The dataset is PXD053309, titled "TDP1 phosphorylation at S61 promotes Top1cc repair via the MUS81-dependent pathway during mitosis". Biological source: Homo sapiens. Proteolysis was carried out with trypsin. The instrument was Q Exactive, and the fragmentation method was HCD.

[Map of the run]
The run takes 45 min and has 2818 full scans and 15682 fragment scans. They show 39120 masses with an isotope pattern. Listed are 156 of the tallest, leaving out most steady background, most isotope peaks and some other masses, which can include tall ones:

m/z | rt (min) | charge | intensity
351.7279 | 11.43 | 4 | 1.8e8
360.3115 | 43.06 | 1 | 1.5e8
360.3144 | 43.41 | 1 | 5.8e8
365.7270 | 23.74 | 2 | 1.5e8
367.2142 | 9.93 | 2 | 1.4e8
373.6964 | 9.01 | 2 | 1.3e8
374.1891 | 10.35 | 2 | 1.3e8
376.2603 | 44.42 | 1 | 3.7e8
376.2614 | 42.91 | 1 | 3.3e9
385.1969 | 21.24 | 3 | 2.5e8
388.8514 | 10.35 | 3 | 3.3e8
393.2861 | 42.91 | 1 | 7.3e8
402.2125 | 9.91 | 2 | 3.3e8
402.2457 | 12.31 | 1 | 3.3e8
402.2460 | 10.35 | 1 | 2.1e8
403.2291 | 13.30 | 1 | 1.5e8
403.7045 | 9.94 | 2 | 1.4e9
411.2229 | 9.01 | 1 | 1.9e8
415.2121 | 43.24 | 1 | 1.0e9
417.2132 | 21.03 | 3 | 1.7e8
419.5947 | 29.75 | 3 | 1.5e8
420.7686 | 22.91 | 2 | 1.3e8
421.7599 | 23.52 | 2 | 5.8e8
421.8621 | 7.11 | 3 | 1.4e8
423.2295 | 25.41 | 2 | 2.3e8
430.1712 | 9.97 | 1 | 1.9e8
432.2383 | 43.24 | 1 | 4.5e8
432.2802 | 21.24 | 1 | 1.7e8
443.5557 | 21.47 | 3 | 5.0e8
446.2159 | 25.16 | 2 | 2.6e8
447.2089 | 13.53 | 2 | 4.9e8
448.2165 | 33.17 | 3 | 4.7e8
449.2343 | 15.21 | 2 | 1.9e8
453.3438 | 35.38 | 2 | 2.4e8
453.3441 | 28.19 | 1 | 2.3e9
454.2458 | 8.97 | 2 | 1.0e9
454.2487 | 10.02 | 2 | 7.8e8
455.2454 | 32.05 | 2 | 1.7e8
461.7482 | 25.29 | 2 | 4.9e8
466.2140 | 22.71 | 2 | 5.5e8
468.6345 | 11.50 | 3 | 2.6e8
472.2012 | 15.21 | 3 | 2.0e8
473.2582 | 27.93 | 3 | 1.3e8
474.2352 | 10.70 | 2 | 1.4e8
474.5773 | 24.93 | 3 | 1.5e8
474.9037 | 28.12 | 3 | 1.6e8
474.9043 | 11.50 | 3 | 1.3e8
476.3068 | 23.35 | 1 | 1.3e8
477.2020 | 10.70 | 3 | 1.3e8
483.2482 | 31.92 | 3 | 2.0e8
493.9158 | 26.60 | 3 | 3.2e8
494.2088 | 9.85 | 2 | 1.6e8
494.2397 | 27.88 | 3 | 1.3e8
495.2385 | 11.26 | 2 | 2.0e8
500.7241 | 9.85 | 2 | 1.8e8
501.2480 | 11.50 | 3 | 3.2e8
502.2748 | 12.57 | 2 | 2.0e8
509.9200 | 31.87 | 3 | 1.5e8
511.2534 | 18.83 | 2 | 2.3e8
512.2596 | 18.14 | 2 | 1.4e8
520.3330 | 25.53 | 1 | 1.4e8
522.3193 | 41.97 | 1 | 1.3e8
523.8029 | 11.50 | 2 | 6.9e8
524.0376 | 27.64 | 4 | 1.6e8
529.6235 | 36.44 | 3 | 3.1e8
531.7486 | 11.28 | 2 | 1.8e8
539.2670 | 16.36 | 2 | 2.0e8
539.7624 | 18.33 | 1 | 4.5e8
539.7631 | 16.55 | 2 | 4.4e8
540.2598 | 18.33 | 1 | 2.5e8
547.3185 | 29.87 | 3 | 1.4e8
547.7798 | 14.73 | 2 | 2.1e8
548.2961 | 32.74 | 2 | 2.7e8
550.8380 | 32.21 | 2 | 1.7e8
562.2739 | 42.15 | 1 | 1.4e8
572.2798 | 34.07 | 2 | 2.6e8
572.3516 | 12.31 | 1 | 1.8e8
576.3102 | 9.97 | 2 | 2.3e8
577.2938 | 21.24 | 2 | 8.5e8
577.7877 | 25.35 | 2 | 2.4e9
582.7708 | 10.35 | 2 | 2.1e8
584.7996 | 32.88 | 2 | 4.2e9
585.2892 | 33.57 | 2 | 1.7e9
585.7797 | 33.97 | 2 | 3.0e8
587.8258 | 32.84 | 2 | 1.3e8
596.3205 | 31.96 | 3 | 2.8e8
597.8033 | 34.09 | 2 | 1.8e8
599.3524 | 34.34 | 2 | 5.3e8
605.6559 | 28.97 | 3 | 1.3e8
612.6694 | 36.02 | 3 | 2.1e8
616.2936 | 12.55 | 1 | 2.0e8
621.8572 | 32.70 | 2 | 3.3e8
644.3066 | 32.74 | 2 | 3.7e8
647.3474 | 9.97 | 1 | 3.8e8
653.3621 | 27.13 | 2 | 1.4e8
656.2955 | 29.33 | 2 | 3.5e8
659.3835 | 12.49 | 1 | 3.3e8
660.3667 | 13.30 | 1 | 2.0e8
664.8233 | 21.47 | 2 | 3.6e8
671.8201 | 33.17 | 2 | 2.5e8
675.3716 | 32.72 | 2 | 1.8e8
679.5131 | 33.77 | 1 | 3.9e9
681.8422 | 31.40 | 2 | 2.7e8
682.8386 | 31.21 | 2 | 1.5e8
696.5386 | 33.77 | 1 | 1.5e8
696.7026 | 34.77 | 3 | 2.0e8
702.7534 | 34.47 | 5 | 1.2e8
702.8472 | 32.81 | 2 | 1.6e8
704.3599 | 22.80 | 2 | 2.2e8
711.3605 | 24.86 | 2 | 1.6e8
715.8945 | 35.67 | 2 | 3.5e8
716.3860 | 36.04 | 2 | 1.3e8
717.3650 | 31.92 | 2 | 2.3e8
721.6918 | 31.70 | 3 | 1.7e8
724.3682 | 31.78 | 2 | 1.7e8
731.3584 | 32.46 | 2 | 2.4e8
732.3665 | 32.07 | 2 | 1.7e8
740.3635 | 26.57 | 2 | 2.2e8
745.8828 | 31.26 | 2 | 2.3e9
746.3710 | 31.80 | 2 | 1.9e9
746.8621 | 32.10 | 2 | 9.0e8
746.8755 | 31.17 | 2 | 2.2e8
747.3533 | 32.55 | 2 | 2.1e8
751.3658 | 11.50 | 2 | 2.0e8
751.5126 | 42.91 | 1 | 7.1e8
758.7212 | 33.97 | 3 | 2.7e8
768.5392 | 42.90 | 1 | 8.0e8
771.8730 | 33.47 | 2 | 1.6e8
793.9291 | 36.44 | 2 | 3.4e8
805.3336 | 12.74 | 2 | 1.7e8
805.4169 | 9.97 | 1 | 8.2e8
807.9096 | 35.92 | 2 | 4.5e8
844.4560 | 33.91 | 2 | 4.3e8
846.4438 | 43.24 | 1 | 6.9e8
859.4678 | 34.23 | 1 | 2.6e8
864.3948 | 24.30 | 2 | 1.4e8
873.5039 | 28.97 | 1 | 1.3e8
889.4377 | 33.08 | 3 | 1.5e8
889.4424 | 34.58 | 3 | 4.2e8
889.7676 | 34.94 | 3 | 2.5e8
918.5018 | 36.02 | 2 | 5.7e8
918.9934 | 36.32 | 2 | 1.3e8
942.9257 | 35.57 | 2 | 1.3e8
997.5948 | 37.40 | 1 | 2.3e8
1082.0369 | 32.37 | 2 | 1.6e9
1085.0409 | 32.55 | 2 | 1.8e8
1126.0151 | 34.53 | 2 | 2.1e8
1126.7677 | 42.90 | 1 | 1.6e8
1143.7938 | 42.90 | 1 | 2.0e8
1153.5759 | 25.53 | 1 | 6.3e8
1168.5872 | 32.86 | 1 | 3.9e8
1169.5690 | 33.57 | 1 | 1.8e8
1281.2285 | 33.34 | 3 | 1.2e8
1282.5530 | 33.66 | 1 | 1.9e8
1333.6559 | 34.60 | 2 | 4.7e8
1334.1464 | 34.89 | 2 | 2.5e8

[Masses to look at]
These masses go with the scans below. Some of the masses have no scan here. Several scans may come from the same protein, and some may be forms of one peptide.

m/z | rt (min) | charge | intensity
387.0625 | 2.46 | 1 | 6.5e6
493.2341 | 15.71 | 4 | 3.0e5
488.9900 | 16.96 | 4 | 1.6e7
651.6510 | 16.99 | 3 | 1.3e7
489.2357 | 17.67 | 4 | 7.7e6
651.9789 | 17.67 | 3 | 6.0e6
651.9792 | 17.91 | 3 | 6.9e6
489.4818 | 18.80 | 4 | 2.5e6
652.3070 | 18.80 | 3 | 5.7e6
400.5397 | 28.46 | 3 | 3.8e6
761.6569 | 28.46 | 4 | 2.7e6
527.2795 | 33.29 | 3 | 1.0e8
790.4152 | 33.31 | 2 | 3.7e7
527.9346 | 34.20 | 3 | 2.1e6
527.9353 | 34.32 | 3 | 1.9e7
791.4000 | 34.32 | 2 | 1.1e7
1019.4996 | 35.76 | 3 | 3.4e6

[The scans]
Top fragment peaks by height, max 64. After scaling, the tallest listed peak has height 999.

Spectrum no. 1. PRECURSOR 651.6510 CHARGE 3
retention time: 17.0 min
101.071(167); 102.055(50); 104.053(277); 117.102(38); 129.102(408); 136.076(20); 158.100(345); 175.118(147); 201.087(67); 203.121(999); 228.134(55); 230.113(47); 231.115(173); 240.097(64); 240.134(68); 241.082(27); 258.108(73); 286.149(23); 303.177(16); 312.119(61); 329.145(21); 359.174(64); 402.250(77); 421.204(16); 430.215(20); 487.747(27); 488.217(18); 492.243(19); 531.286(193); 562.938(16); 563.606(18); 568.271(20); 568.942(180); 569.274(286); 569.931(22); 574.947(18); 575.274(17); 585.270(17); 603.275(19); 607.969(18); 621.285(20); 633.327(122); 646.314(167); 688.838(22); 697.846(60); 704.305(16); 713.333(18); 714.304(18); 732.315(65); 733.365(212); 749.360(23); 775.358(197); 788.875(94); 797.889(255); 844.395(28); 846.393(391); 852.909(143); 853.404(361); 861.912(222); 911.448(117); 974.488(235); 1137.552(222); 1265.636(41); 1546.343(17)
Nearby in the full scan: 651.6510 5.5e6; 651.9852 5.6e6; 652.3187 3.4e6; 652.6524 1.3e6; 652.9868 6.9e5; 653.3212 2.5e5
First choice: MVQEAEKYKAEDEVQR
Confidence in the match: 99%
Protein: Heat shock 70 kDa protein 1A (HSPA1A, P0DMV8)
Fragment matches:
101.071(167) = imm. Q; 102.055(50) = imm. E; 104.053(277) = imm. M; 117.102(38) = unassigned; 129.102(408) = unassigned; 136.076(20) = imm. Y; 158.100(345) = unassigned; 175.118(147) = y1; 201.087(67) = EA internal; 203.121(999) = a2; 228.134(55) = VQ internal; 230.113(47) = QE-28 internal; 231.115(173) = b2; 240.097(64) = QE-18 internal; 240.134(68) = unassigned; 241.082(27) = unassigned; 258.108(73) = QE internal; 286.149(23) = y2-17; 303.177(16) = y2; 312.119(61) = unassigned; 329.145(21) = QEA internal; 359.174(64) = b3; 402.250(77) = unassigned; 421.204(16) = EKY internal; 430.215(20) = unassigned; 487.747(27) = y8(2+); 488.217(18) = b4; 492.243(19) = AEKY internal; 531.286(193) = y4; 562.938(16) = unassigned; 563.606(18) = unassigned; 568.271(20) = unassigned; 568.942(180) = unassigned; 569.274(286) = y9(2+); 569.931(22) = unassigned; 574.947(18) = y14(3+); 575.274(17) = unassigned; 585.270(17) = unassigned; 603.275(19) = unassigned; 607.969(18) = y15(3+); 621.285(20) = unassigned; 633.327(122) = y10(2+); 646.314(167) = y5; 688.838(22) = y11-18(2+); 697.846(60) = y11(2+); 704.305(16) = unassigned; 713.333(18) = unassigned; 714.304(18) = unassigned; 732.315(65) = unassigned; 733.365(212) = y12(2+); 749.360(23) = unassigned; 775.358(197) = y6; 788.875(94) = y13-18(2+); 797.889(255) = y13(2+); 844.395(28) = unassigned; 846.393(391) = y7; 852.909(143) = y14-18(2+); 853.404(361) = y14-17(2+); 861.912(222) = y14(2+); 911.448(117) = y15(2+); 974.488(235) = y8; 1137.552(222) = y9; 1265.636(41) = y10; 1546.343(17) = unassigned

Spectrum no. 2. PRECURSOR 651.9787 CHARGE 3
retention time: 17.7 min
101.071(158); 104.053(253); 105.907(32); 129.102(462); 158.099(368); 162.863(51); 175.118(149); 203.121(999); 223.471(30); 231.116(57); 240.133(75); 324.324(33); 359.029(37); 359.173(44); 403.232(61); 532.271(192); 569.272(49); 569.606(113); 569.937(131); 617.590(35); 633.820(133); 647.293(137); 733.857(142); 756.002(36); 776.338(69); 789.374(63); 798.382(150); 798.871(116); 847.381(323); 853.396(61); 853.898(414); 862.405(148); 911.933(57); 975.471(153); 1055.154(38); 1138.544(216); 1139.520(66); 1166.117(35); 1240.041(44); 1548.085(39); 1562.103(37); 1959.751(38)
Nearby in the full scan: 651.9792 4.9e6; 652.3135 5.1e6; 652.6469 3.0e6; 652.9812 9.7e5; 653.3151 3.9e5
Compared with scan 1, this peptide measures about 0.98 Da heavier. The peaks in common include that scan's b2, b3 and y1. Moved by the same mass: scan 1's y4 to 532.271, y5 to 647.293, y6 to 776.338, y7 to 847.381, y8 to 975.471.
First choice: MVQEAEKYKAEDEVQ(deam)R
Confidence in the match: 98%
Protein: Heat shock 70 kDa protein 1A (HSPA1A, P0DMV8)
Fragment matches:
101.071(158) = imm. Q; 104.053(253) = imm. M; 105.907(32) = unassigned; 129.102(462) = unassigned; 158.099(368) = unassigned; 162.863(51) = unassigned; 175.118(149) = y1; 203.121(999) = a2; 223.471(30) = unassigned; 231.116(57) = b2; 240.133(75) = unassigned; 324.324(33) = unassigned; 359.029(37) = unassigned; 359.173(44) = b3; 403.232(61) = y3; 532.271(192) = y4; 569.272(49) = unassigned; 569.606(113) = unassigned; 569.937(131) = unassigned; 617.590(35) = unassigned; 633.820(133) = y10(2+); 647.293(137) = y5; 733.857(142) = y12(2+); 756.002(36) = unassigned; 776.338(69) = y6; 789.374(63) = y13-18(2+); 798.382(150) = y13(2+); 798.871(116) = unassigned; 847.381(323) = y7; 853.396(61) = y14-18(2+); 853.898(414) = y14-17(2+); 862.405(148) = y14(2+); 911.933(57) = y15(2+); 975.471(153) = y8; 1055.154(38) = unassigned; 1138.544(216) = y9; 1139.520(66) = unassigned; 1166.117(35) = unassigned; 1240.041(44) = unassigned; 1548.085(39) = unassigned; 1562.103(37) = unassigned; 1959.751(38) = unassigned

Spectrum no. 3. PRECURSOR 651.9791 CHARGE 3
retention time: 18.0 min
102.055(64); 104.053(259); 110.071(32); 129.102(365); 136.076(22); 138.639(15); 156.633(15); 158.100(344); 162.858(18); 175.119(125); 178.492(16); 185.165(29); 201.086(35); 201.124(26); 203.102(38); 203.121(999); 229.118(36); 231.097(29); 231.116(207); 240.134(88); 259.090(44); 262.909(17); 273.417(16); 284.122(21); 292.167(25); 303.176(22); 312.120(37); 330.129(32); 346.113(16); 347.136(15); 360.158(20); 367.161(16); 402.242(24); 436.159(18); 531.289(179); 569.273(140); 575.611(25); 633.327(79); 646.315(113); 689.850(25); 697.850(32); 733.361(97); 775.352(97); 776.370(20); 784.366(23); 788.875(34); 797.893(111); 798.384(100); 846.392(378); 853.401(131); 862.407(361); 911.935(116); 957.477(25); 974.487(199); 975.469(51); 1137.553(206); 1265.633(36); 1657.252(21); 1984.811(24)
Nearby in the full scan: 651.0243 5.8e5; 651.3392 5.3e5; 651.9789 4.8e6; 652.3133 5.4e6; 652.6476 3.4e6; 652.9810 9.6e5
Same precursor as scan 2 and at about the same time. A modification may sit on another residue here, which would move the fragments between the two sites. Shared peaks include scan 2's b2, y1, y14(2+) and y15(2+).
First choice: MVQ(deam)EAEKYKAEDEVQR
Confidence in the match: 99%
Protein: Heat shock 70 kDa protein 1A (HSPA1A, P0DMV8)
Fragment matches:
102.055(64) = imm. E; 104.053(259) = imm. M; 110.071(32) = unassigned; 129.102(365) = unassigned; 136.076(22) = imm. Y; 138.639(15) = unassigned; 156.633(15) = unassigned; 158.100(344) = unassigned; 162.858(18) = unassigned; 175.119(125) = y1; 178.492(16) = unassigned; 185.165(29) = unassigned; 201.086(35) = EA internal; 201.124(26) = VQ(deam)-28 internal; 203.102(38) = unassigned; 203.121(999) = a2; 229.118(36) = VQ(deam) internal; 231.097(29) = Q(deam)E-28 internal; 231.116(207) = b2; 240.134(88) = unassigned; 259.090(44) = Q(deam)E internal; 262.909(17) = unassigned; 273.417(16) = unassigned; 284.122(21) = unassigned; 292.167(25) = KY internal; 303.176(22) = y2; 312.120(37) = Q(deam)EA-18 internal; 330.129(32) = Q(deam)EA internal; 346.113(16) = unassigned; 347.136(15) = unassigned; 360.158(20) = b3; 367.161(16) = unassigned; 402.242(24) = y3; 436.159(18) = unassigned; 531.289(179) = y4; 569.273(140) = y9(2+); 575.611(25) = unassigned; 633.327(79) = y10(2+); 646.315(113) = y5; 689.850(25) = unassigned; 697.850(32) = y11(2+); 733.361(97) = y12(2+); 775.352(97) = y6; 776.370(20) = unassigned; 784.366(23) = unassigned; 788.875(34) = y13-18(2+); 797.893(111) = y13(2+); 798.384(100) = unassigned; 846.392(378) = y7; 853.401(131) = y14-18(2+); 862.407(361) = y14(2+); 911.935(116) = y15(2+); 957.477(25) = y8-17; 974.487(199) = y8; 975.469(51) = unassigned; 1137.553(206) = y9; 1265.633(36) = y10; 1657.252(21) = unassigned; 1984.811(24) = unassigned

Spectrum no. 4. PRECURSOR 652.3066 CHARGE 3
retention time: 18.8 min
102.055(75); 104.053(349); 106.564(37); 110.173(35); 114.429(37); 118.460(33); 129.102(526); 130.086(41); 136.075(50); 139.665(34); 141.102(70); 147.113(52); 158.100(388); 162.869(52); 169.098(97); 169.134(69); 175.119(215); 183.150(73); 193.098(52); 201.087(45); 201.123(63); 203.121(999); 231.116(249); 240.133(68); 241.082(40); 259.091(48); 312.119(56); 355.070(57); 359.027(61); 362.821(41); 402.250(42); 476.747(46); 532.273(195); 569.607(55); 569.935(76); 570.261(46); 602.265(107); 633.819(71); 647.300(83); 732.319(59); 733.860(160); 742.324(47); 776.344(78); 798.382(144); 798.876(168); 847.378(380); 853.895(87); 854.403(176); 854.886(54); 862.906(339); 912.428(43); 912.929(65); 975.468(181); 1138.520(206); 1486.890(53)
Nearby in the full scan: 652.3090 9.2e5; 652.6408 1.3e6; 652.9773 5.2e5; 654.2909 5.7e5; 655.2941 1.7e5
Relative to scan 3, this peptide measures about 0.98 Da heavier. Recurring here: scan 3's b2 and y1. Moved by the same mass: that scan's y4 to 532.273, y5 to 647.300, y6 to 776.344, y7 to 847.378, y8 to 975.468.
First choice: MVQ(deam)EAEKYKAEDEVQ(deam)R
Confidence in the match: 98%
Protein: Heat shock 70 kDa protein 1A (HSPA1A, P0DMV8)
Fragment matches:
102.055(75) = imm. E; 104.053(349) = imm. M; 106.564(37) = unassigned; 110.173(35) = unassigned; 114.429(37) = unassigned; 118.460(33) = unassigned; 129.102(526) = unassigned; 130.086(41) = unassigned; 136.075(50) = imm. Y; 139.665(34) = unassigned; 141.102(70) = unassigned; 147.113(52) = unassigned; 158.100(388) = unassigned; 162.869(52) = unassigned; 169.098(97) = unassigned; 169.134(69) = unassigned; 175.119(215) = y1; 183.150(73) = unassigned; 193.098(52) = unassigned; 201.087(45) = EA internal; 201.123(63) = unassigned; 203.121(999) = a2; 231.116(249) = b2; 240.133(68) = unassigned; 241.082(40) = Q(deam)E-18 internal; 259.091(48) = Q(deam)E internal; 312.119(56) = unassigned; 355.070(57) = unassigned; 359.027(61) = unassigned; 362.821(41) = unassigned; 402.250(42) = unassigned; 476.747(46) = unassigned; 532.273(195) = y4; 569.607(55) = unassigned; 569.935(76) = unassigned; 570.261(46) = unassigned; 602.265(107) = unassigned; 633.819(71) = y10(2+); 647.300(83) = y5; 732.319(59) = unassigned; 733.860(160) = y12(2+); 742.324(47) = unassigned; 776.344(78) = y6; 798.382(144) = y13(2+); 798.876(168) = unassigned; 847.378(380) = y7; 853.895(87) = y14-18(2+); 854.403(176) = y14-18(2+) isotope; 854.886(54) = unassigned; 862.906(339) = y14(2+); 912.428(43) = y15(2+); 912.929(65) = y15(2+) isotope; 975.468(181) = y8; 1138.520(206) = unassigned; 1486.890(53) = unassigned

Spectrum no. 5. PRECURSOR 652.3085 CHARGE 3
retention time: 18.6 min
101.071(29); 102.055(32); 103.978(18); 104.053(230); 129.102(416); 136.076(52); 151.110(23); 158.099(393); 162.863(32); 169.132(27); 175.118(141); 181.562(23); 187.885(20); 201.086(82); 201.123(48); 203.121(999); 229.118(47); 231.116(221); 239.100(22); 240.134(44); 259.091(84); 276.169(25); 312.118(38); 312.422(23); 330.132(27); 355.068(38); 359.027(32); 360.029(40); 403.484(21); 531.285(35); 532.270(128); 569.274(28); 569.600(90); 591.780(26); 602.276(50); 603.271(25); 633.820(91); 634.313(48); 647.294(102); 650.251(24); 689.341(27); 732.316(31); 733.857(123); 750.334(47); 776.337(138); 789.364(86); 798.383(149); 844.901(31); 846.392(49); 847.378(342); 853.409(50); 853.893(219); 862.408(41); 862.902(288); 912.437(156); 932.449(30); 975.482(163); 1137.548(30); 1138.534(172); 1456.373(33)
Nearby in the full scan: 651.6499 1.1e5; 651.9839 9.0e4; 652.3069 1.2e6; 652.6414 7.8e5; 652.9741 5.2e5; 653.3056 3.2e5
The same precursor as scan 4 and at about the same time. Shared peaks include that scan's y6, y7, y8, y10(2+), y12(2+), y13(2+), y14(2+) and y15(2+).
First choice: MVQ(deam)EAEKYKAEDEVQ(deam)R
Confidence in the match: 95%
Protein: Heat shock 70 kDa protein 1A (HSPA1A, P0DMV8)
Fragment matches:
101.071(29) = unassigned; 102.055(32) = imm. E; 103.978(18) = unassigned; 104.053(230) = imm. M; 129.102(416) = unassigned; 136.076(52) = imm. Y; 151.110(23) = unassigned; 158.099(393) = unassigned; 162.863(32) = unassigned; 169.132(27) = unassigned; 175.118(141) = y1; 181.562(23) = unassigned; 187.885(20) = unassigned; 201.086(82) = EA internal; 201.123(48) = VQ(deam)-28 internal; 203.121(999) = a2; 229.118(47) = VQ(deam) internal; 231.116(221) = b2; 239.100(22) = unassigned; 240.134(44) = unassigned; 259.091(84) = Q(deam)E internal; 276.169(25) = unassigned; 312.118(38) = Q(deam)EA-18 internal; 312.422(23) = unassigned; 330.132(27) = Q(deam)EA internal; 355.068(38) = unassigned; 359.027(32) = unassigned; 360.029(40) = unassigned; 403.484(21) = unassigned; 531.285(35) = unassigned; 532.270(128) = y4; 569.274(28) = unassigned; 569.600(90) = unassigned; 591.780(26) = unassigned; 602.276(50) = unassigned; 603.271(25) = unassigned; 633.820(91) = y10(2+); 634.313(48) = unassigned; 647.294(102) = y5; 650.251(24) = unassigned; 689.341(27) = y11-18(2+); 732.316(31) = unassigned; 733.857(123) = y12(2+); 750.334(47) = unassigned; 776.337(138) = y6; 789.364(86) = y13-18(2+); 798.383(149) = y13(2+); 844.901(31) = unassigned; 846.392(49) = unassigned; 847.378(342) = y7; 853.409(50) = unassigned; 853.893(219) = y14-18(2+); 862.408(41) = unassigned; 862.902(288) = y14(2+); 912.437(156) = y15(2+); 932.449(30) = unassigned; 975.482(163) = y8; 1137.548(30) = unassigned; 1138.534(172) = y9; 1456.373(33) = unassigned

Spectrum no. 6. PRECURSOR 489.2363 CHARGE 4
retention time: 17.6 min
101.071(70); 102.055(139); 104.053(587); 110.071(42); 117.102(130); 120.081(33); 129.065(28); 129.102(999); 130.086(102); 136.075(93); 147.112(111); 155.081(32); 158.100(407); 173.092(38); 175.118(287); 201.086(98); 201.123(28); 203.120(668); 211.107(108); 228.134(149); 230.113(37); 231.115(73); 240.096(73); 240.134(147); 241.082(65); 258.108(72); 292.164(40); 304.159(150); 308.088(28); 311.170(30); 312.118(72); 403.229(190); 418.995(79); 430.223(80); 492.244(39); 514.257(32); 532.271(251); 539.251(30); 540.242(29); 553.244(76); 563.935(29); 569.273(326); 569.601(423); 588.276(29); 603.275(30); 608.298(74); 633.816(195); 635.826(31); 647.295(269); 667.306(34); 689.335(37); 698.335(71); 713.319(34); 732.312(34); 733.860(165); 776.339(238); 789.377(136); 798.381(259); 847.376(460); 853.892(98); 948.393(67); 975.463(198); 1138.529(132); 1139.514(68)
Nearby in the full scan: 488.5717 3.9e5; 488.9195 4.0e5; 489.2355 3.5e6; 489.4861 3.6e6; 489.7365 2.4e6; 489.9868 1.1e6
Same neutral mass as scan 2, at another charge and at about the same time. Shared peaks include scan 2's y5, y6, y7, y8, y9, y10(2+), y12(2+) and y13(2+).
First choice: MVQEAEKYKAEDEVQ(deam)R
Confidence in the match: 99%
Protein: Heat shock 70 kDa protein 1A (HSPA1A, P0DMV8)
Fragment matches:
101.071(70) = imm. Q; 102.055(139) = imm. E; 104.053(587) = imm. M; 110.071(42) = unassigned; 117.102(130) = unassigned; 120.081(33) = unassigned; 129.065(28) = unassigned; 129.102(999) = unassigned; 130.086(102) = unassigned; 136.075(93) = imm. Y; 147.112(111) = unassigned; 155.081(32) = unassigned; 158.100(407) = unassigned; 173.092(38) = EA-28 internal; 175.118(287) = y1; 201.086(98) = EA internal; 201.123(28) = unassigned; 203.120(668) = a2; 211.107(108) = unassigned; 228.134(149) = VQ internal; 230.113(37) = QE-28 internal; 231.115(73) = b2; 240.096(73) = QE-18 internal; 240.134(147) = unassigned; 241.082(65) = unassigned; 258.108(72) = QE internal; 292.164(40) = KY internal; 304.159(150) = y2; 308.088(28) = unassigned; 311.170(30) = unassigned; 312.118(72) = unassigned; 403.229(190) = y3; 418.995(79) = unassigned; 430.223(80) = unassigned; 492.244(39) = AEKY internal; 514.257(32) = y4-18; 532.271(251) = y4; 539.251(30) = unassigned; 540.242(29) = unassigned; 553.244(76) = unassigned; 563.935(29) = unassigned; 569.273(326) = unassigned; 569.601(423) = unassigned; 588.276(29) = unassigned; 603.275(30) = unassigned; 608.298(74) = y15(3+); 633.816(195) = y10(2+); 635.826(31) = unassigned; 647.295(269) = y5; 667.306(34) = unassigned; 689.335(37) = y11-18(2+); 698.335(71) = y11(2+); 713.319(34) = unassigned; 732.312(34) = unassigned; 733.860(165) = y12(2+); 776.339(238) = y6; 789.377(136) = y13-18(2+); 798.381(259) = y13(2+); 847.376(460) = y7; 853.892(98) = y14-17(2+); 948.393(67) = unassigned; 975.463(198) = y8; 1138.529(132) = y9; 1139.514(68) = unassigned

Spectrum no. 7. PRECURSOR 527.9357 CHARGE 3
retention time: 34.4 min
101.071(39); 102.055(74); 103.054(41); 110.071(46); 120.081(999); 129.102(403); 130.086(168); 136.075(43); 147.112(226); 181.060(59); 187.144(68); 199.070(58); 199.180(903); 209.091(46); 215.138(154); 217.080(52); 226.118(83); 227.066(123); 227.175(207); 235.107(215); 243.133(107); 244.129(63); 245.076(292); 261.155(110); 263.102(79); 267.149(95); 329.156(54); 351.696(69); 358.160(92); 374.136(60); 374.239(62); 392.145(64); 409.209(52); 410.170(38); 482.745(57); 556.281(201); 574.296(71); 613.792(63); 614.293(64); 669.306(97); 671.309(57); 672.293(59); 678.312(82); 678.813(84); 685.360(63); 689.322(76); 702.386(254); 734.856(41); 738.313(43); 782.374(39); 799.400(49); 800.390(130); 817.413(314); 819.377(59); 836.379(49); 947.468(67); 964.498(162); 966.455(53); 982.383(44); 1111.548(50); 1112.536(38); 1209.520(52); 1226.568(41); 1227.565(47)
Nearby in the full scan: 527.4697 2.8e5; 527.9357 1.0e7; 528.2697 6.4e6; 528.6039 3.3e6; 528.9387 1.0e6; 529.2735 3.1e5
First choice: LLQ(deam)DFFN(deam)GRDLNK
Confidence in the match: 98%
Protein: Heat shock 70 kDa protein 1A (HSPA1A, P0DMV8)
Fragment matches:
101.071(39) = unassigned; 102.055(74) = unassigned; 103.054(41) = unassigned; 110.071(46) = unassigned; 120.081(999) = imm. F; 129.102(403) = y1-18; 130.086(168) = y1-17; 136.075(43) = unassigned; 147.112(226) = y1; 181.060(59) = unassigned; 187.144(68) = unassigned; 199.070(58) = unassigned; 199.180(903) = a2; 209.091(46) = unassigned; 215.138(154) = LQ(deam)-28 internal; 217.080(52) = Q(deam)D-28 internal; 226.118(83) = unassigned; 227.066(123) = unassigned; 227.175(207) = b2; 235.107(215) = DF-28 internal; 243.133(107) = LQ(deam) internal; 244.129(63) = y2-17; 245.076(292) = Q(deam)D internal; 261.155(110) = y2; 263.102(79) = DF internal; 267.149(95) = unassigned; 329.156(54) = N(deam)GR internal; 351.696(69) = y6(2+); 358.160(92) = LQ(deam)D internal; 374.136(60) = unassigned; 374.239(62) = y3; 392.145(64) = Q(deam)DF internal; 409.209(52) = y7(2+); 410.170(38) = DFF internal; 482.745(57) = y8(2+); 556.281(201) = y9(2+); 574.296(71) = unassigned; 613.792(63) = y10(2+); 614.293(64) = y10(2+) isotope; 669.306(97) = y11-18(2+); 671.309(57) = unassigned; 672.293(59) = unassigned; 678.312(82) = y11(2+); 678.813(84) = y11(2+) isotope; 685.360(63) = y6-17; 689.322(76) = unassigned; 702.386(254) = y6; 734.856(41) = y12(2+); 738.313(43) = unassigned; 782.374(39) = unassigned; 799.400(49) = y7-18; 800.390(130) = y7-17; 817.413(314) = y7; 819.377(59) = unassigned; 836.379(49) = unassigned; 947.468(67) = unassigned; 964.498(162) = unassigned; 966.455(53) = unassigned; 982.383(44) = unassigned; 1111.548(50) = y9; 1112.536(38) = unassigned; 1209.520(52) = unassigned; 1226.568(41) = y10; 1227.565(47) = y10 isotope

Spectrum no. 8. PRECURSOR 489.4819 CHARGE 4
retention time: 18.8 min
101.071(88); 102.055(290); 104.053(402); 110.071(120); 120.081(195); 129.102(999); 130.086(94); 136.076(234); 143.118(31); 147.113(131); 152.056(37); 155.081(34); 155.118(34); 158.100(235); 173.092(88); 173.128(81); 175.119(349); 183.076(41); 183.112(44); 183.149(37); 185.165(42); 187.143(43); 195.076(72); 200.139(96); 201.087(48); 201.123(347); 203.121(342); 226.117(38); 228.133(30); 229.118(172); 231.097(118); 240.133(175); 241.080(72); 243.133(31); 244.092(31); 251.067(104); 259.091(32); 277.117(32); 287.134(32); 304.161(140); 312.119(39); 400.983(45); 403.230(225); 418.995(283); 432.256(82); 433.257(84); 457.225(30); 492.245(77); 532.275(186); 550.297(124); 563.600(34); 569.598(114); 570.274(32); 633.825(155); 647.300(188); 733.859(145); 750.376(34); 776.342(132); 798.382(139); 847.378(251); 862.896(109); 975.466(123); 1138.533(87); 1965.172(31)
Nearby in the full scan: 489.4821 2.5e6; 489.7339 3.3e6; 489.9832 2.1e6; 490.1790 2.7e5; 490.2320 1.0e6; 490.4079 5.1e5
Same neutral mass as scan 4, at another charge and at about the same time. The peaks in common include scan 4's y5, y6, y7, y8, y10(2+), y12(2+), y13(2+) and y14(2+).
First choice: MVQ(deam)EAEKYKAEDEVQ(deam)R
Confidence in the match: 90%
Alternatives: MVQEAEKYKAEDEVQ(deam)R via the M+1 peak (5%)
A deamidated peptide is hard to tell from a heavier isotope of the unmodified one.
Protein: Heat shock 70 kDa protein 1A (HSPA1A, P0DMV8)
Fragment matches for the first candidate:
101.071(88) = unassigned; 102.055(290) = imm. E; 104.053(402) = imm. M; 110.071(120) = unassigned; 120.081(195) = unassigned; 129.102(999) = unassigned; 130.086(94) = unassigned; 136.076(234) = imm. Y; 143.118(31) = unassigned; 147.113(131) = unassigned; 152.056(37) = unassigned; 155.081(34) = unassigned; 155.118(34) = unassigned; 158.100(235) = unassigned; 173.092(88) = unassigned; 173.128(81) = unassigned; 175.119(349) = y1; 183.076(41) = unassigned; 183.112(44) = unassigned; 183.149(37) = unassigned; 185.165(42) = unassigned; 187.143(43) = unassigned; 195.076(72) = unassigned; 200.139(96) = unassigned; 201.087(48) = unassigned; 201.123(347) = unassigned; 203.121(342) = a2; 226.117(38) = unassigned; 228.133(30) = unassigned; 229.118(172) = unassigned; 231.097(118) = unassigned; 240.133(175) = unassigned; 241.080(72) = unassigned; 243.133(31) = unassigned; 244.092(31) = unassigned; 251.067(104) = unassigned; 259.091(32) = unassigned; 277.117(32) = unassigned; 287.134(32) = y2-17; 304.161(140) = y2; 312.119(39) = unassigned; 400.983(45) = unassigned; 403.230(225) = y3; 418.995(283) = unassigned; 432.256(82) = unassigned; 433.257(84) = unassigned; 457.225(30) = unassigned; 492.245(77) = AEKY internal; 532.275(186) = y4; 550.297(124) = unassigned; 563.600(34) = unassigned; 569.598(114) = unassigned; 570.274(32) = unassigned; 633.825(155) = y10(2+); 647.300(188) = y5; 733.859(145) = y12(2+); 750.376(34) = unassigned; 776.342(132) = y6; 798.382(139) = y13(2+); 847.378(251) = y7; 862.896(109) = y14(2+); 975.466(123) = y8; 1138.533(87) = y9; 1965.172(31) = unassigned

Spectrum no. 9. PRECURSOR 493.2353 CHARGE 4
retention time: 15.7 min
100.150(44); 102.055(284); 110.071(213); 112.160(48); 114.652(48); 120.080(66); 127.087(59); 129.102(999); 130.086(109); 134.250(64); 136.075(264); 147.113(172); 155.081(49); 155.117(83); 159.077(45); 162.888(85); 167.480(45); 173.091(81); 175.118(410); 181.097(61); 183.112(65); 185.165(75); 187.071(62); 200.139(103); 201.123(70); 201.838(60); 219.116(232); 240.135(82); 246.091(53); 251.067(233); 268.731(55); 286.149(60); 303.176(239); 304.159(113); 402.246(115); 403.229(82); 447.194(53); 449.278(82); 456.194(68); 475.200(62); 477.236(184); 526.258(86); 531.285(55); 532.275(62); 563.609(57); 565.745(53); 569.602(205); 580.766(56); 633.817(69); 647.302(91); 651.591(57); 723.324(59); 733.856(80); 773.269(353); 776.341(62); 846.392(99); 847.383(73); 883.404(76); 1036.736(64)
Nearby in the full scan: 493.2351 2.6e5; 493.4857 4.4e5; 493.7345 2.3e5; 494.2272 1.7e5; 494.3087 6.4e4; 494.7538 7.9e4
Relative to scan 5, this peptide measures about 15.01 Da heavier. Shared peaks include that scan's y1, y4, y5, y6, y7, y10(2+) and y12(2+).
First choice: M(ox)VQEAEKYKAEDEVQ(deam)R
Confidence in the match: 70%
Protein: Heat shock 70 kDa protein 1A (HSPA1A, P0DMV8), if the peptide is right
Fragment matches:
100.150(44) = unassigned; 102.055(284) = imm. E; 110.071(213) = unassigned; 112.160(48) = unassigned; 114.652(48) = unassigned; 120.080(66) = unassigned; 127.087(59) = unassigned; 129.102(999) = unassigned; 130.086(109) = unassigned; 134.250(64) = unassigned; 136.075(264) = imm. Y; 147.113(172) = unassigned; 155.081(49) = unassigned; 155.117(83) = unassigned; 159.077(45) = unassigned; 162.888(85) = unassigned; 167.480(45) = unassigned; 173.091(81) = unassigned; 175.118(410) = y1; 181.097(61) = unassigned; 183.112(65) = b2-64; 185.165(75) = unassigned; 187.071(62) = unassigned; 200.139(103) = unassigned; 201.123(70) = unassigned; 201.838(60) = unassigned; 219.116(232) = a2; 240.135(82) = unassigned; 246.091(53) = unassigned; 251.067(233) = unassigned; 268.731(55) = unassigned; 286.149(60) = y2-18; 303.176(239) = unassigned; 304.159(113) = y2; 402.246(115) = unassigned; 403.229(82) = y3; 447.194(53) = unassigned; 449.278(82) = unassigned; 456.194(68) = unassigned; 475.200(62) = unassigned; 477.236(184) = precursor-64(4+); 526.258(86) = unassigned; 531.285(55) = unassigned; 532.275(62) = y4; 563.609(57) = unassigned; 565.745(53) = unassigned; 569.602(205) = unassigned; 580.766(56) = unassigned; 633.817(69) = y10(2+); 647.302(91) = y5; 651.591(57) = unassigned; 723.324(59) = unassigned; 733.856(80) = y12(2+); 773.269(353) = unassigned; 776.341(62) = y6; 846.392(99) = unassigned; 847.383(73) = y7; 883.404(76) = unassigned; 1036.736(64) = unassigned

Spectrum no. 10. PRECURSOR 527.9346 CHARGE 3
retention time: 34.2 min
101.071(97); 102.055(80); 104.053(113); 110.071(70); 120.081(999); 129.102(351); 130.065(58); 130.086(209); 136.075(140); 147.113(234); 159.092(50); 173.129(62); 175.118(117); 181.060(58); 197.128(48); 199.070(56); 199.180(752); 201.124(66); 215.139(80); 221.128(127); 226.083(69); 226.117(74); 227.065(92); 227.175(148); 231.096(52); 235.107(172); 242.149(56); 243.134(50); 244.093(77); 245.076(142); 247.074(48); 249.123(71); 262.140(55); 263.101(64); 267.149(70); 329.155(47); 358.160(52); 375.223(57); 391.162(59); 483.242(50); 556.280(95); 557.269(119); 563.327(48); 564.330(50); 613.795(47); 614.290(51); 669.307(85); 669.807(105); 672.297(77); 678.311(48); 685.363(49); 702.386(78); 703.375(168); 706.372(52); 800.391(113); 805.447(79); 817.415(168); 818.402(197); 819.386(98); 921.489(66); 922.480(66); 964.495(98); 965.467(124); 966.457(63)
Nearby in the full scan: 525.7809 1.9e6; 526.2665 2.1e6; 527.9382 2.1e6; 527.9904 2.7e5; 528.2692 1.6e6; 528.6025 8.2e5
Same precursor as scan 7 and at about the same time. A modification may sit on another residue here, which would move the fragments between the two sites. Recurring here: that scan's b2, y1 and y11(2+).
First choice: LLQDFFN(deam)GRDLN(deam)K
Confidence in the match: 60%
Alternatives: LLQ(deam)DFFNGRDLN(deam)K (35%)
The site of the modification is ambiguous.
Protein: Heat shock 70 kDa protein 1A (HSPA1A, P0DMV8)
Fragment matches for the first candidate:
101.071(97) = imm. Q; 102.055(80) = unassigned; 104.053(113) = unassigned; 110.071(70) = unassigned; 120.081(999) = imm. F; 129.102(351) = y1-18; 130.065(58) = unassigned; 130.086(209) = y1-17; 136.075(140) = unassigned; 147.113(234) = y1; 159.092(50) = unassigned; 173.129(62) = unassigned; 175.118(117) = unassigned; 181.060(58) = unassigned; 197.128(48) = unassigned; 199.070(56) = unassigned; 199.180(752) = a2; 201.124(66) = unassigned; 215.139(80) = unassigned; 221.128(127) = unassigned; 226.083(69) = unassigned; 226.117(74) = unassigned; 227.065(92) = unassigned; 227.175(148) = b2; 231.096(52) = unassigned; 235.107(172) = DF-28 internal; 242.149(56) = LQ internal; 243.134(50) = unassigned; 244.093(77) = QD internal; 245.076(142) = unassigned; 247.074(48) = unassigned; 249.123(71) = unassigned; 262.140(55) = y2; 263.101(64) = DF internal; 267.149(70) = unassigned; 329.155(47) = N(deam)GR internal; 358.160(52) = unassigned; 375.223(57) = y3; 391.162(59) = QDF internal; 483.242(50) = y8(2+); 556.280(95) = unassigned; 557.269(119) = unassigned; 563.327(48) = unassigned; 564.330(50) = unassigned; 613.795(47) = unassigned; 614.290(51) = y10(2+); 669.307(85) = y11-18(2+); 669.807(105) = y11-17(2+); 672.297(77) = unassigned; 678.311(48) = y11(2+); 685.363(49) = y6-18; 702.386(78) = unassigned; 703.375(168) = y6; 706.372(52) = unassigned; 800.391(113) = y7-18; 805.447(79) = unassigned; 817.415(168) = unassigned; 818.402(197) = y7; 819.386(98) = unassigned; 921.489(66) = unassigned; 922.480(66) = unassigned; 964.495(98) = unassigned; 965.467(124) = y8; 966.457(63) = unassigned

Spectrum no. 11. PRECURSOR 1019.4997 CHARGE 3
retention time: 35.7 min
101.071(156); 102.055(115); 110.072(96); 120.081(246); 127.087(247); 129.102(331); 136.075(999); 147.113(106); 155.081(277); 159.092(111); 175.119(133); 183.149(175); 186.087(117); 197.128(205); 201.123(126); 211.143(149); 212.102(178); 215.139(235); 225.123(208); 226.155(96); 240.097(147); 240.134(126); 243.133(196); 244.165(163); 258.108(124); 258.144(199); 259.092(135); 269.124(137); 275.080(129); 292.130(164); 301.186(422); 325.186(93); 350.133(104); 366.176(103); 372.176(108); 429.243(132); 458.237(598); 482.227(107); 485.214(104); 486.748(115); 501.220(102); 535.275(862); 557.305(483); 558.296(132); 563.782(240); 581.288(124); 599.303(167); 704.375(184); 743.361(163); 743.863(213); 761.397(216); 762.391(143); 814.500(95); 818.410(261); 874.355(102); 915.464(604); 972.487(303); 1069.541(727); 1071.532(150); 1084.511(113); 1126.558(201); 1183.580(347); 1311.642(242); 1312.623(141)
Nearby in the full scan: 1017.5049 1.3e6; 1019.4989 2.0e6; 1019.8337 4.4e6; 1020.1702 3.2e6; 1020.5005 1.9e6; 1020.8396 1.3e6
First choice: ELEQVC(cam)N(deam)PIISGLYQGAGGPGPGGFGAQGPK
Confidence in the match: 90%
Alternatives: ELEQVC(cam)NPIISGLYQGAGGPGPGGFGAQGPK via the M+1 peak (5%)
Protein: Heat shock 70 kDa protein 1A (HSPA1A, P0DMV8)
Fragment matches for the first candidate:
101.071(156) = imm. Q; 102.055(115) = a1; 110.072(96) = unassigned; 120.081(246) = imm. F; 127.087(247) = GP-28 internal; 129.102(331) = y1-18; 136.075(999) = imm. Y; 147.113(106) = y1; 155.081(277) = GP internal; 159.092(111) = unassigned; 175.119(133) = unassigned; 183.149(175) = PI-28 internal; 186.087(117) = QG internal; 197.128(205) = unassigned; 201.123(126) = IS internal; 211.143(149) = PI internal; 212.102(178) = GGP internal; 215.139(235) = a2; 225.123(208) = b2-18; 226.155(96) = y2-18; 240.097(147) = EQ-18 internal; 240.134(126) = ISG-18 internal; 243.133(196) = b2; 244.165(163) = y2; 258.108(124) = EQ internal; 258.144(199) = ISG internal; 259.092(135) = unassigned; 269.124(137) = GGPG internal; 275.080(129) = unassigned; 292.130(164) = YQ internal; 301.186(422) = y3; 325.186(93) = unassigned; 350.133(104) = unassigned; 366.176(103) = PGPGG internal; 372.176(108) = b3; 429.243(132) = y4; 458.237(598) = y10(2+); 482.227(107) = b4-18; 485.214(104) = unassigned; 486.748(115) = y11(2+); 501.220(102) = unassigned; 535.275(862) = y12(2+); 557.305(483) = y6; 558.296(132) = unassigned; 563.782(240) = y13(2+); 581.288(124) = b5-18; 599.303(167) = b5; 704.375(184) = y7; 743.361(163) = unassigned; 743.863(213) = unassigned; 761.397(216) = y8; 762.391(143) = unassigned; 814.500(95) = unassigned; 818.410(261) = y9; 874.355(102) = b7; 915.464(604) = y10; 972.487(303) = y11; 1069.541(727) = y12; 1071.532(150) = unassigned; 1084.511(113) = b9; 1126.558(201) = y13; 1183.580(347) = y14; 1311.642(242) = y16; 1312.623(141) = unassigned

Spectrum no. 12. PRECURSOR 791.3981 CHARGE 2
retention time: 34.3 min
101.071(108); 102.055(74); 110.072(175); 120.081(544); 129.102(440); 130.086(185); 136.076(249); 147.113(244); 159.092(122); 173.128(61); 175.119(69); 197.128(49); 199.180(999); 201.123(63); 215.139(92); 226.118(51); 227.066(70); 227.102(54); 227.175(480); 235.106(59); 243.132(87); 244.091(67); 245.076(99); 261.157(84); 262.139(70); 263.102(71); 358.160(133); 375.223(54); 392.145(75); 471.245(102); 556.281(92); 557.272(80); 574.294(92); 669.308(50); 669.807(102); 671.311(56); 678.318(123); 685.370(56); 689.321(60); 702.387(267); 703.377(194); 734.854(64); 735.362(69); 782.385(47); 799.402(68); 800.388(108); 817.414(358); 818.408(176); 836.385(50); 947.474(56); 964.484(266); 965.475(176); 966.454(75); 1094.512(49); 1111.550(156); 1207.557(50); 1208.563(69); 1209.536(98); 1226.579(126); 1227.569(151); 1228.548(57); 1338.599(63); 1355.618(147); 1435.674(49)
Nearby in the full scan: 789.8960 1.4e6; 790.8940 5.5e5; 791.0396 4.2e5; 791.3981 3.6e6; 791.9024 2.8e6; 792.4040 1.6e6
The same neutral mass as scan 7, in a different charge state and at about the same time. A modification may sit on another residue here, which would move the fragments between the two sites. Recurring here: scan 7's b2, y1, y7, y9, y9(2+), y10, y11(2+) and y12(2+).
First choice: LLQ(deam)DFFNGRDLN(deam)K
Confidence in the match: 80%
Alternatives: LLQ(deam)DFFN(deam)GRDLNK (20%)
The site of the modification is ambiguous.
Protein: Heat shock 70 kDa protein 1A (HSPA1A, P0DMV8)
Fragment matches for the first candidate:
101.071(108) = unassigned; 102.055(74) = unassigned; 110.072(175) = unassigned; 120.081(544) = imm. F; 129.102(440) = y1-18; 130.086(185) = y1-17; 136.076(249) = unassigned; 147.113(244) = y1; 159.092(122) = unassigned; 173.128(61) = unassigned; 175.119(69) = unassigned; 197.128(49) = unassigned; 199.180(999) = a2; 201.123(63) = unassigned; 215.139(92) = LQ(deam)-28 internal; 226.118(51) = unassigned; 227.066(70) = unassigned; 227.102(54) = unassigned; 227.175(480) = b2; 235.106(59) = DF-28 internal; 243.132(87) = LQ(deam) internal; 244.091(67) = unassigned; 245.076(99) = Q(deam)D internal; 261.157(84) = unassigned; 262.139(70) = y2; 263.102(71) = DF internal; 358.160(133) = LQ(deam)D internal; 375.223(54) = y3; 392.145(75) = Q(deam)DF internal; 471.245(102) = b4; 556.281(92) = y9(2+); 557.272(80) = unassigned; 574.294(92) = unassigned; 669.308(50) = y11-18(2+); 669.807(102) = y11-17(2+); 671.311(56) = unassigned; 678.318(123) = y11(2+); 685.370(56) = unassigned; 689.321(60) = unassigned; 702.387(267) = unassigned; 703.377(194) = y6; 734.854(64) = y12(2+); 735.362(69) = y12(2+) isotope; 782.385(47) = precursor-18(2+); 799.402(68) = y7-18; 800.388(108) = y7-17; 817.414(358) = y7; 818.408(176) = unassigned; 836.385(50) = unassigned; 947.474(56) = unassigned; 964.484(266) = y8; 965.475(176) = unassigned; 966.454(75) = unassigned; 1094.512(49) = unassigned; 1111.550(156) = y9; 1207.557(50) = unassigned; 1208.563(69) = y10-18; 1209.536(98) = unassigned; 1226.579(126) = y10; 1227.569(151) = unassigned; 1228.548(57) = unassigned; 1338.599(63) = y11-17; 1355.618(147) = y11; 1435.674(49) = b12

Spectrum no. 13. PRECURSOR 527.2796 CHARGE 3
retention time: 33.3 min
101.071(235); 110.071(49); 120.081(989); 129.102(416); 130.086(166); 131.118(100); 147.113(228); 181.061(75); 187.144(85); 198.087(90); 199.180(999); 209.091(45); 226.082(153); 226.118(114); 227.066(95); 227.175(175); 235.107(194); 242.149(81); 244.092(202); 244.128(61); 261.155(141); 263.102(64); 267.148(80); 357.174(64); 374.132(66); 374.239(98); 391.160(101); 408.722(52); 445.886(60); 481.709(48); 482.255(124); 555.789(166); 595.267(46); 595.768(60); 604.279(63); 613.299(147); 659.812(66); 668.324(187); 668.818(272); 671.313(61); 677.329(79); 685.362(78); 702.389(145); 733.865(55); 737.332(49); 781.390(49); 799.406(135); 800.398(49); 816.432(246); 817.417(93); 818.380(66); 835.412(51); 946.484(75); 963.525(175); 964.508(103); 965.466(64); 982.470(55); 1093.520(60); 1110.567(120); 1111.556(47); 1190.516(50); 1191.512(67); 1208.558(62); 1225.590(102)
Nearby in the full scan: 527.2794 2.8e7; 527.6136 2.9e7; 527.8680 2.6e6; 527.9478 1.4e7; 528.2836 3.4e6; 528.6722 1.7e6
Against scan 7, the neutral mass is about 1.97 Da lighter. Recurring here: that scan's b2, y1, y2, y3 and y6. Moved by the same mass, divided by the ion's charge: that scan's y11(2+) to 677.329, y12(2+) to 733.865.
First choice: LLQDFFNGRDLNK
Confidence in the match: 99%
Protein: Heat shock 70 kDa protein 1A (HSPA1A, P0DMV8)
Fragment matches:
101.071(235) = imm. Q; 110.071(49) = unassigned; 120.081(989) = imm. F; 129.102(416) = y1-18; 130.086(166) = y1-17; 131.118(100) = unassigned; 147.113(228) = y1; 181.061(75) = unassigned; 187.144(85) = unassigned; 198.087(90) = unassigned; 199.180(999) = a2; 209.091(45) = unassigned; 226.082(153) = unassigned; 226.118(114) = unassigned; 227.066(95) = unassigned; 227.175(175) = b2; 235.107(194) = DF-28 internal; 242.149(81) = LQ internal; 244.092(202) = QD internal; 244.128(61) = y2-17; 261.155(141) = y2; 263.102(64) = DF internal; 267.148(80) = unassigned; 357.174(64) = LQD internal; 374.132(66) = unassigned; 374.239(98) = y3; 391.160(101) = QDF internal; 408.722(52) = y7(2+); 445.886(60) = unassigned; 481.709(48) = unassigned; 482.255(124) = y8(2+); 555.789(166) = y9(2+); 595.267(46) = unassigned; 595.768(60) = unassigned; 604.279(63) = unassigned; 613.299(147) = y10(2+); 659.812(66) = unassigned; 668.324(187) = y11-18(2+); 668.818(272) = y11-17(2+); 671.313(61) = unassigned; 677.329(79) = y11(2+); 685.362(78) = y6-17; 702.389(145) = y6; 733.865(55) = y12(2+); 737.332(49) = unassigned; 781.390(49) = unassigned; 799.406(135) = y7-17; 800.398(49) = unassigned; 816.432(246) = y7; 817.417(93) = unassigned; 818.380(66) = unassigned; 835.412(51) = unassigned; 946.484(75) = unassigned; 963.525(175) = unassigned; 964.508(103) = unassigned; 965.466(64) = unassigned; 982.470(55) = unassigned; 1093.520(60) = unassigned; 1110.567(120) = y9; 1111.556(47) = unassigned; 1190.516(50) = unassigned; 1191.512(67) = unassigned; 1208.558(62) = y10-17; 1225.590(102) = y10

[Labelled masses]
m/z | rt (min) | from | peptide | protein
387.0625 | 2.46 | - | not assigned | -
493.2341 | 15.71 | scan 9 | M(ox)VQEAEKYKAEDEVQ(deam)R (uncertain) | HSPA1A, if the peptide is right
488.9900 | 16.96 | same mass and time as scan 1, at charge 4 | MVQEAEKYKAEDEVQR | HSPA1A
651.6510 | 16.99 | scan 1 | MVQEAEKYKAEDEVQR | HSPA1A
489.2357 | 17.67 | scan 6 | MVQEAEKYKAEDEVQ(deam)R | HSPA1A
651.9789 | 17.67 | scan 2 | MVQEAEKYKAEDEVQ(deam)R | HSPA1A
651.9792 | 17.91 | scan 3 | MVQ(deam)EAEKYKAEDEVQR | HSPA1A
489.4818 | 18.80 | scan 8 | MVQ(deam)EAEKYKAEDEVQ(deam)R | HSPA1A
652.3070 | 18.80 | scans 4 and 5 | MVQ(deam)EAEKYKAEDEVQ(deam)R | HSPA1A
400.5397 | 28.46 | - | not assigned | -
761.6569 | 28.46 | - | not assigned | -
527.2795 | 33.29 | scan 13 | LLQDFFNGRDLNK | HSPA1A
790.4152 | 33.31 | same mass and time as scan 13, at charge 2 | LLQDFFNGRDLNK | HSPA1A
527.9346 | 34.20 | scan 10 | LLQDFFN(deam)GRDLN(deam)K (site uncertain) | HSPA1A
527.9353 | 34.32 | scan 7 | LLQ(deam)DFFN(deam)GRDLNK | HSPA1A
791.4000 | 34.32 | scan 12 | LLQ(deam)DFFNGRDLN(deam)K (site uncertain) | HSPA1A
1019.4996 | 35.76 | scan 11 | ELEQVC(cam)N(deam)PIISGLYQGAGGPGPGGFGAQGPK (modification uncertain) | HSPA1A

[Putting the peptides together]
- Scans 1, 2, 3, 4, 5, 6, 7, 8, 10, 11, 12 and 13: 3 peptides of Heat shock 70 kDa protein 1A (HSPA1A, P0DMV8). These scans cover residues 349-361, 518-533 and 598-628 of its 641 residues. Scan 9 may belong here too.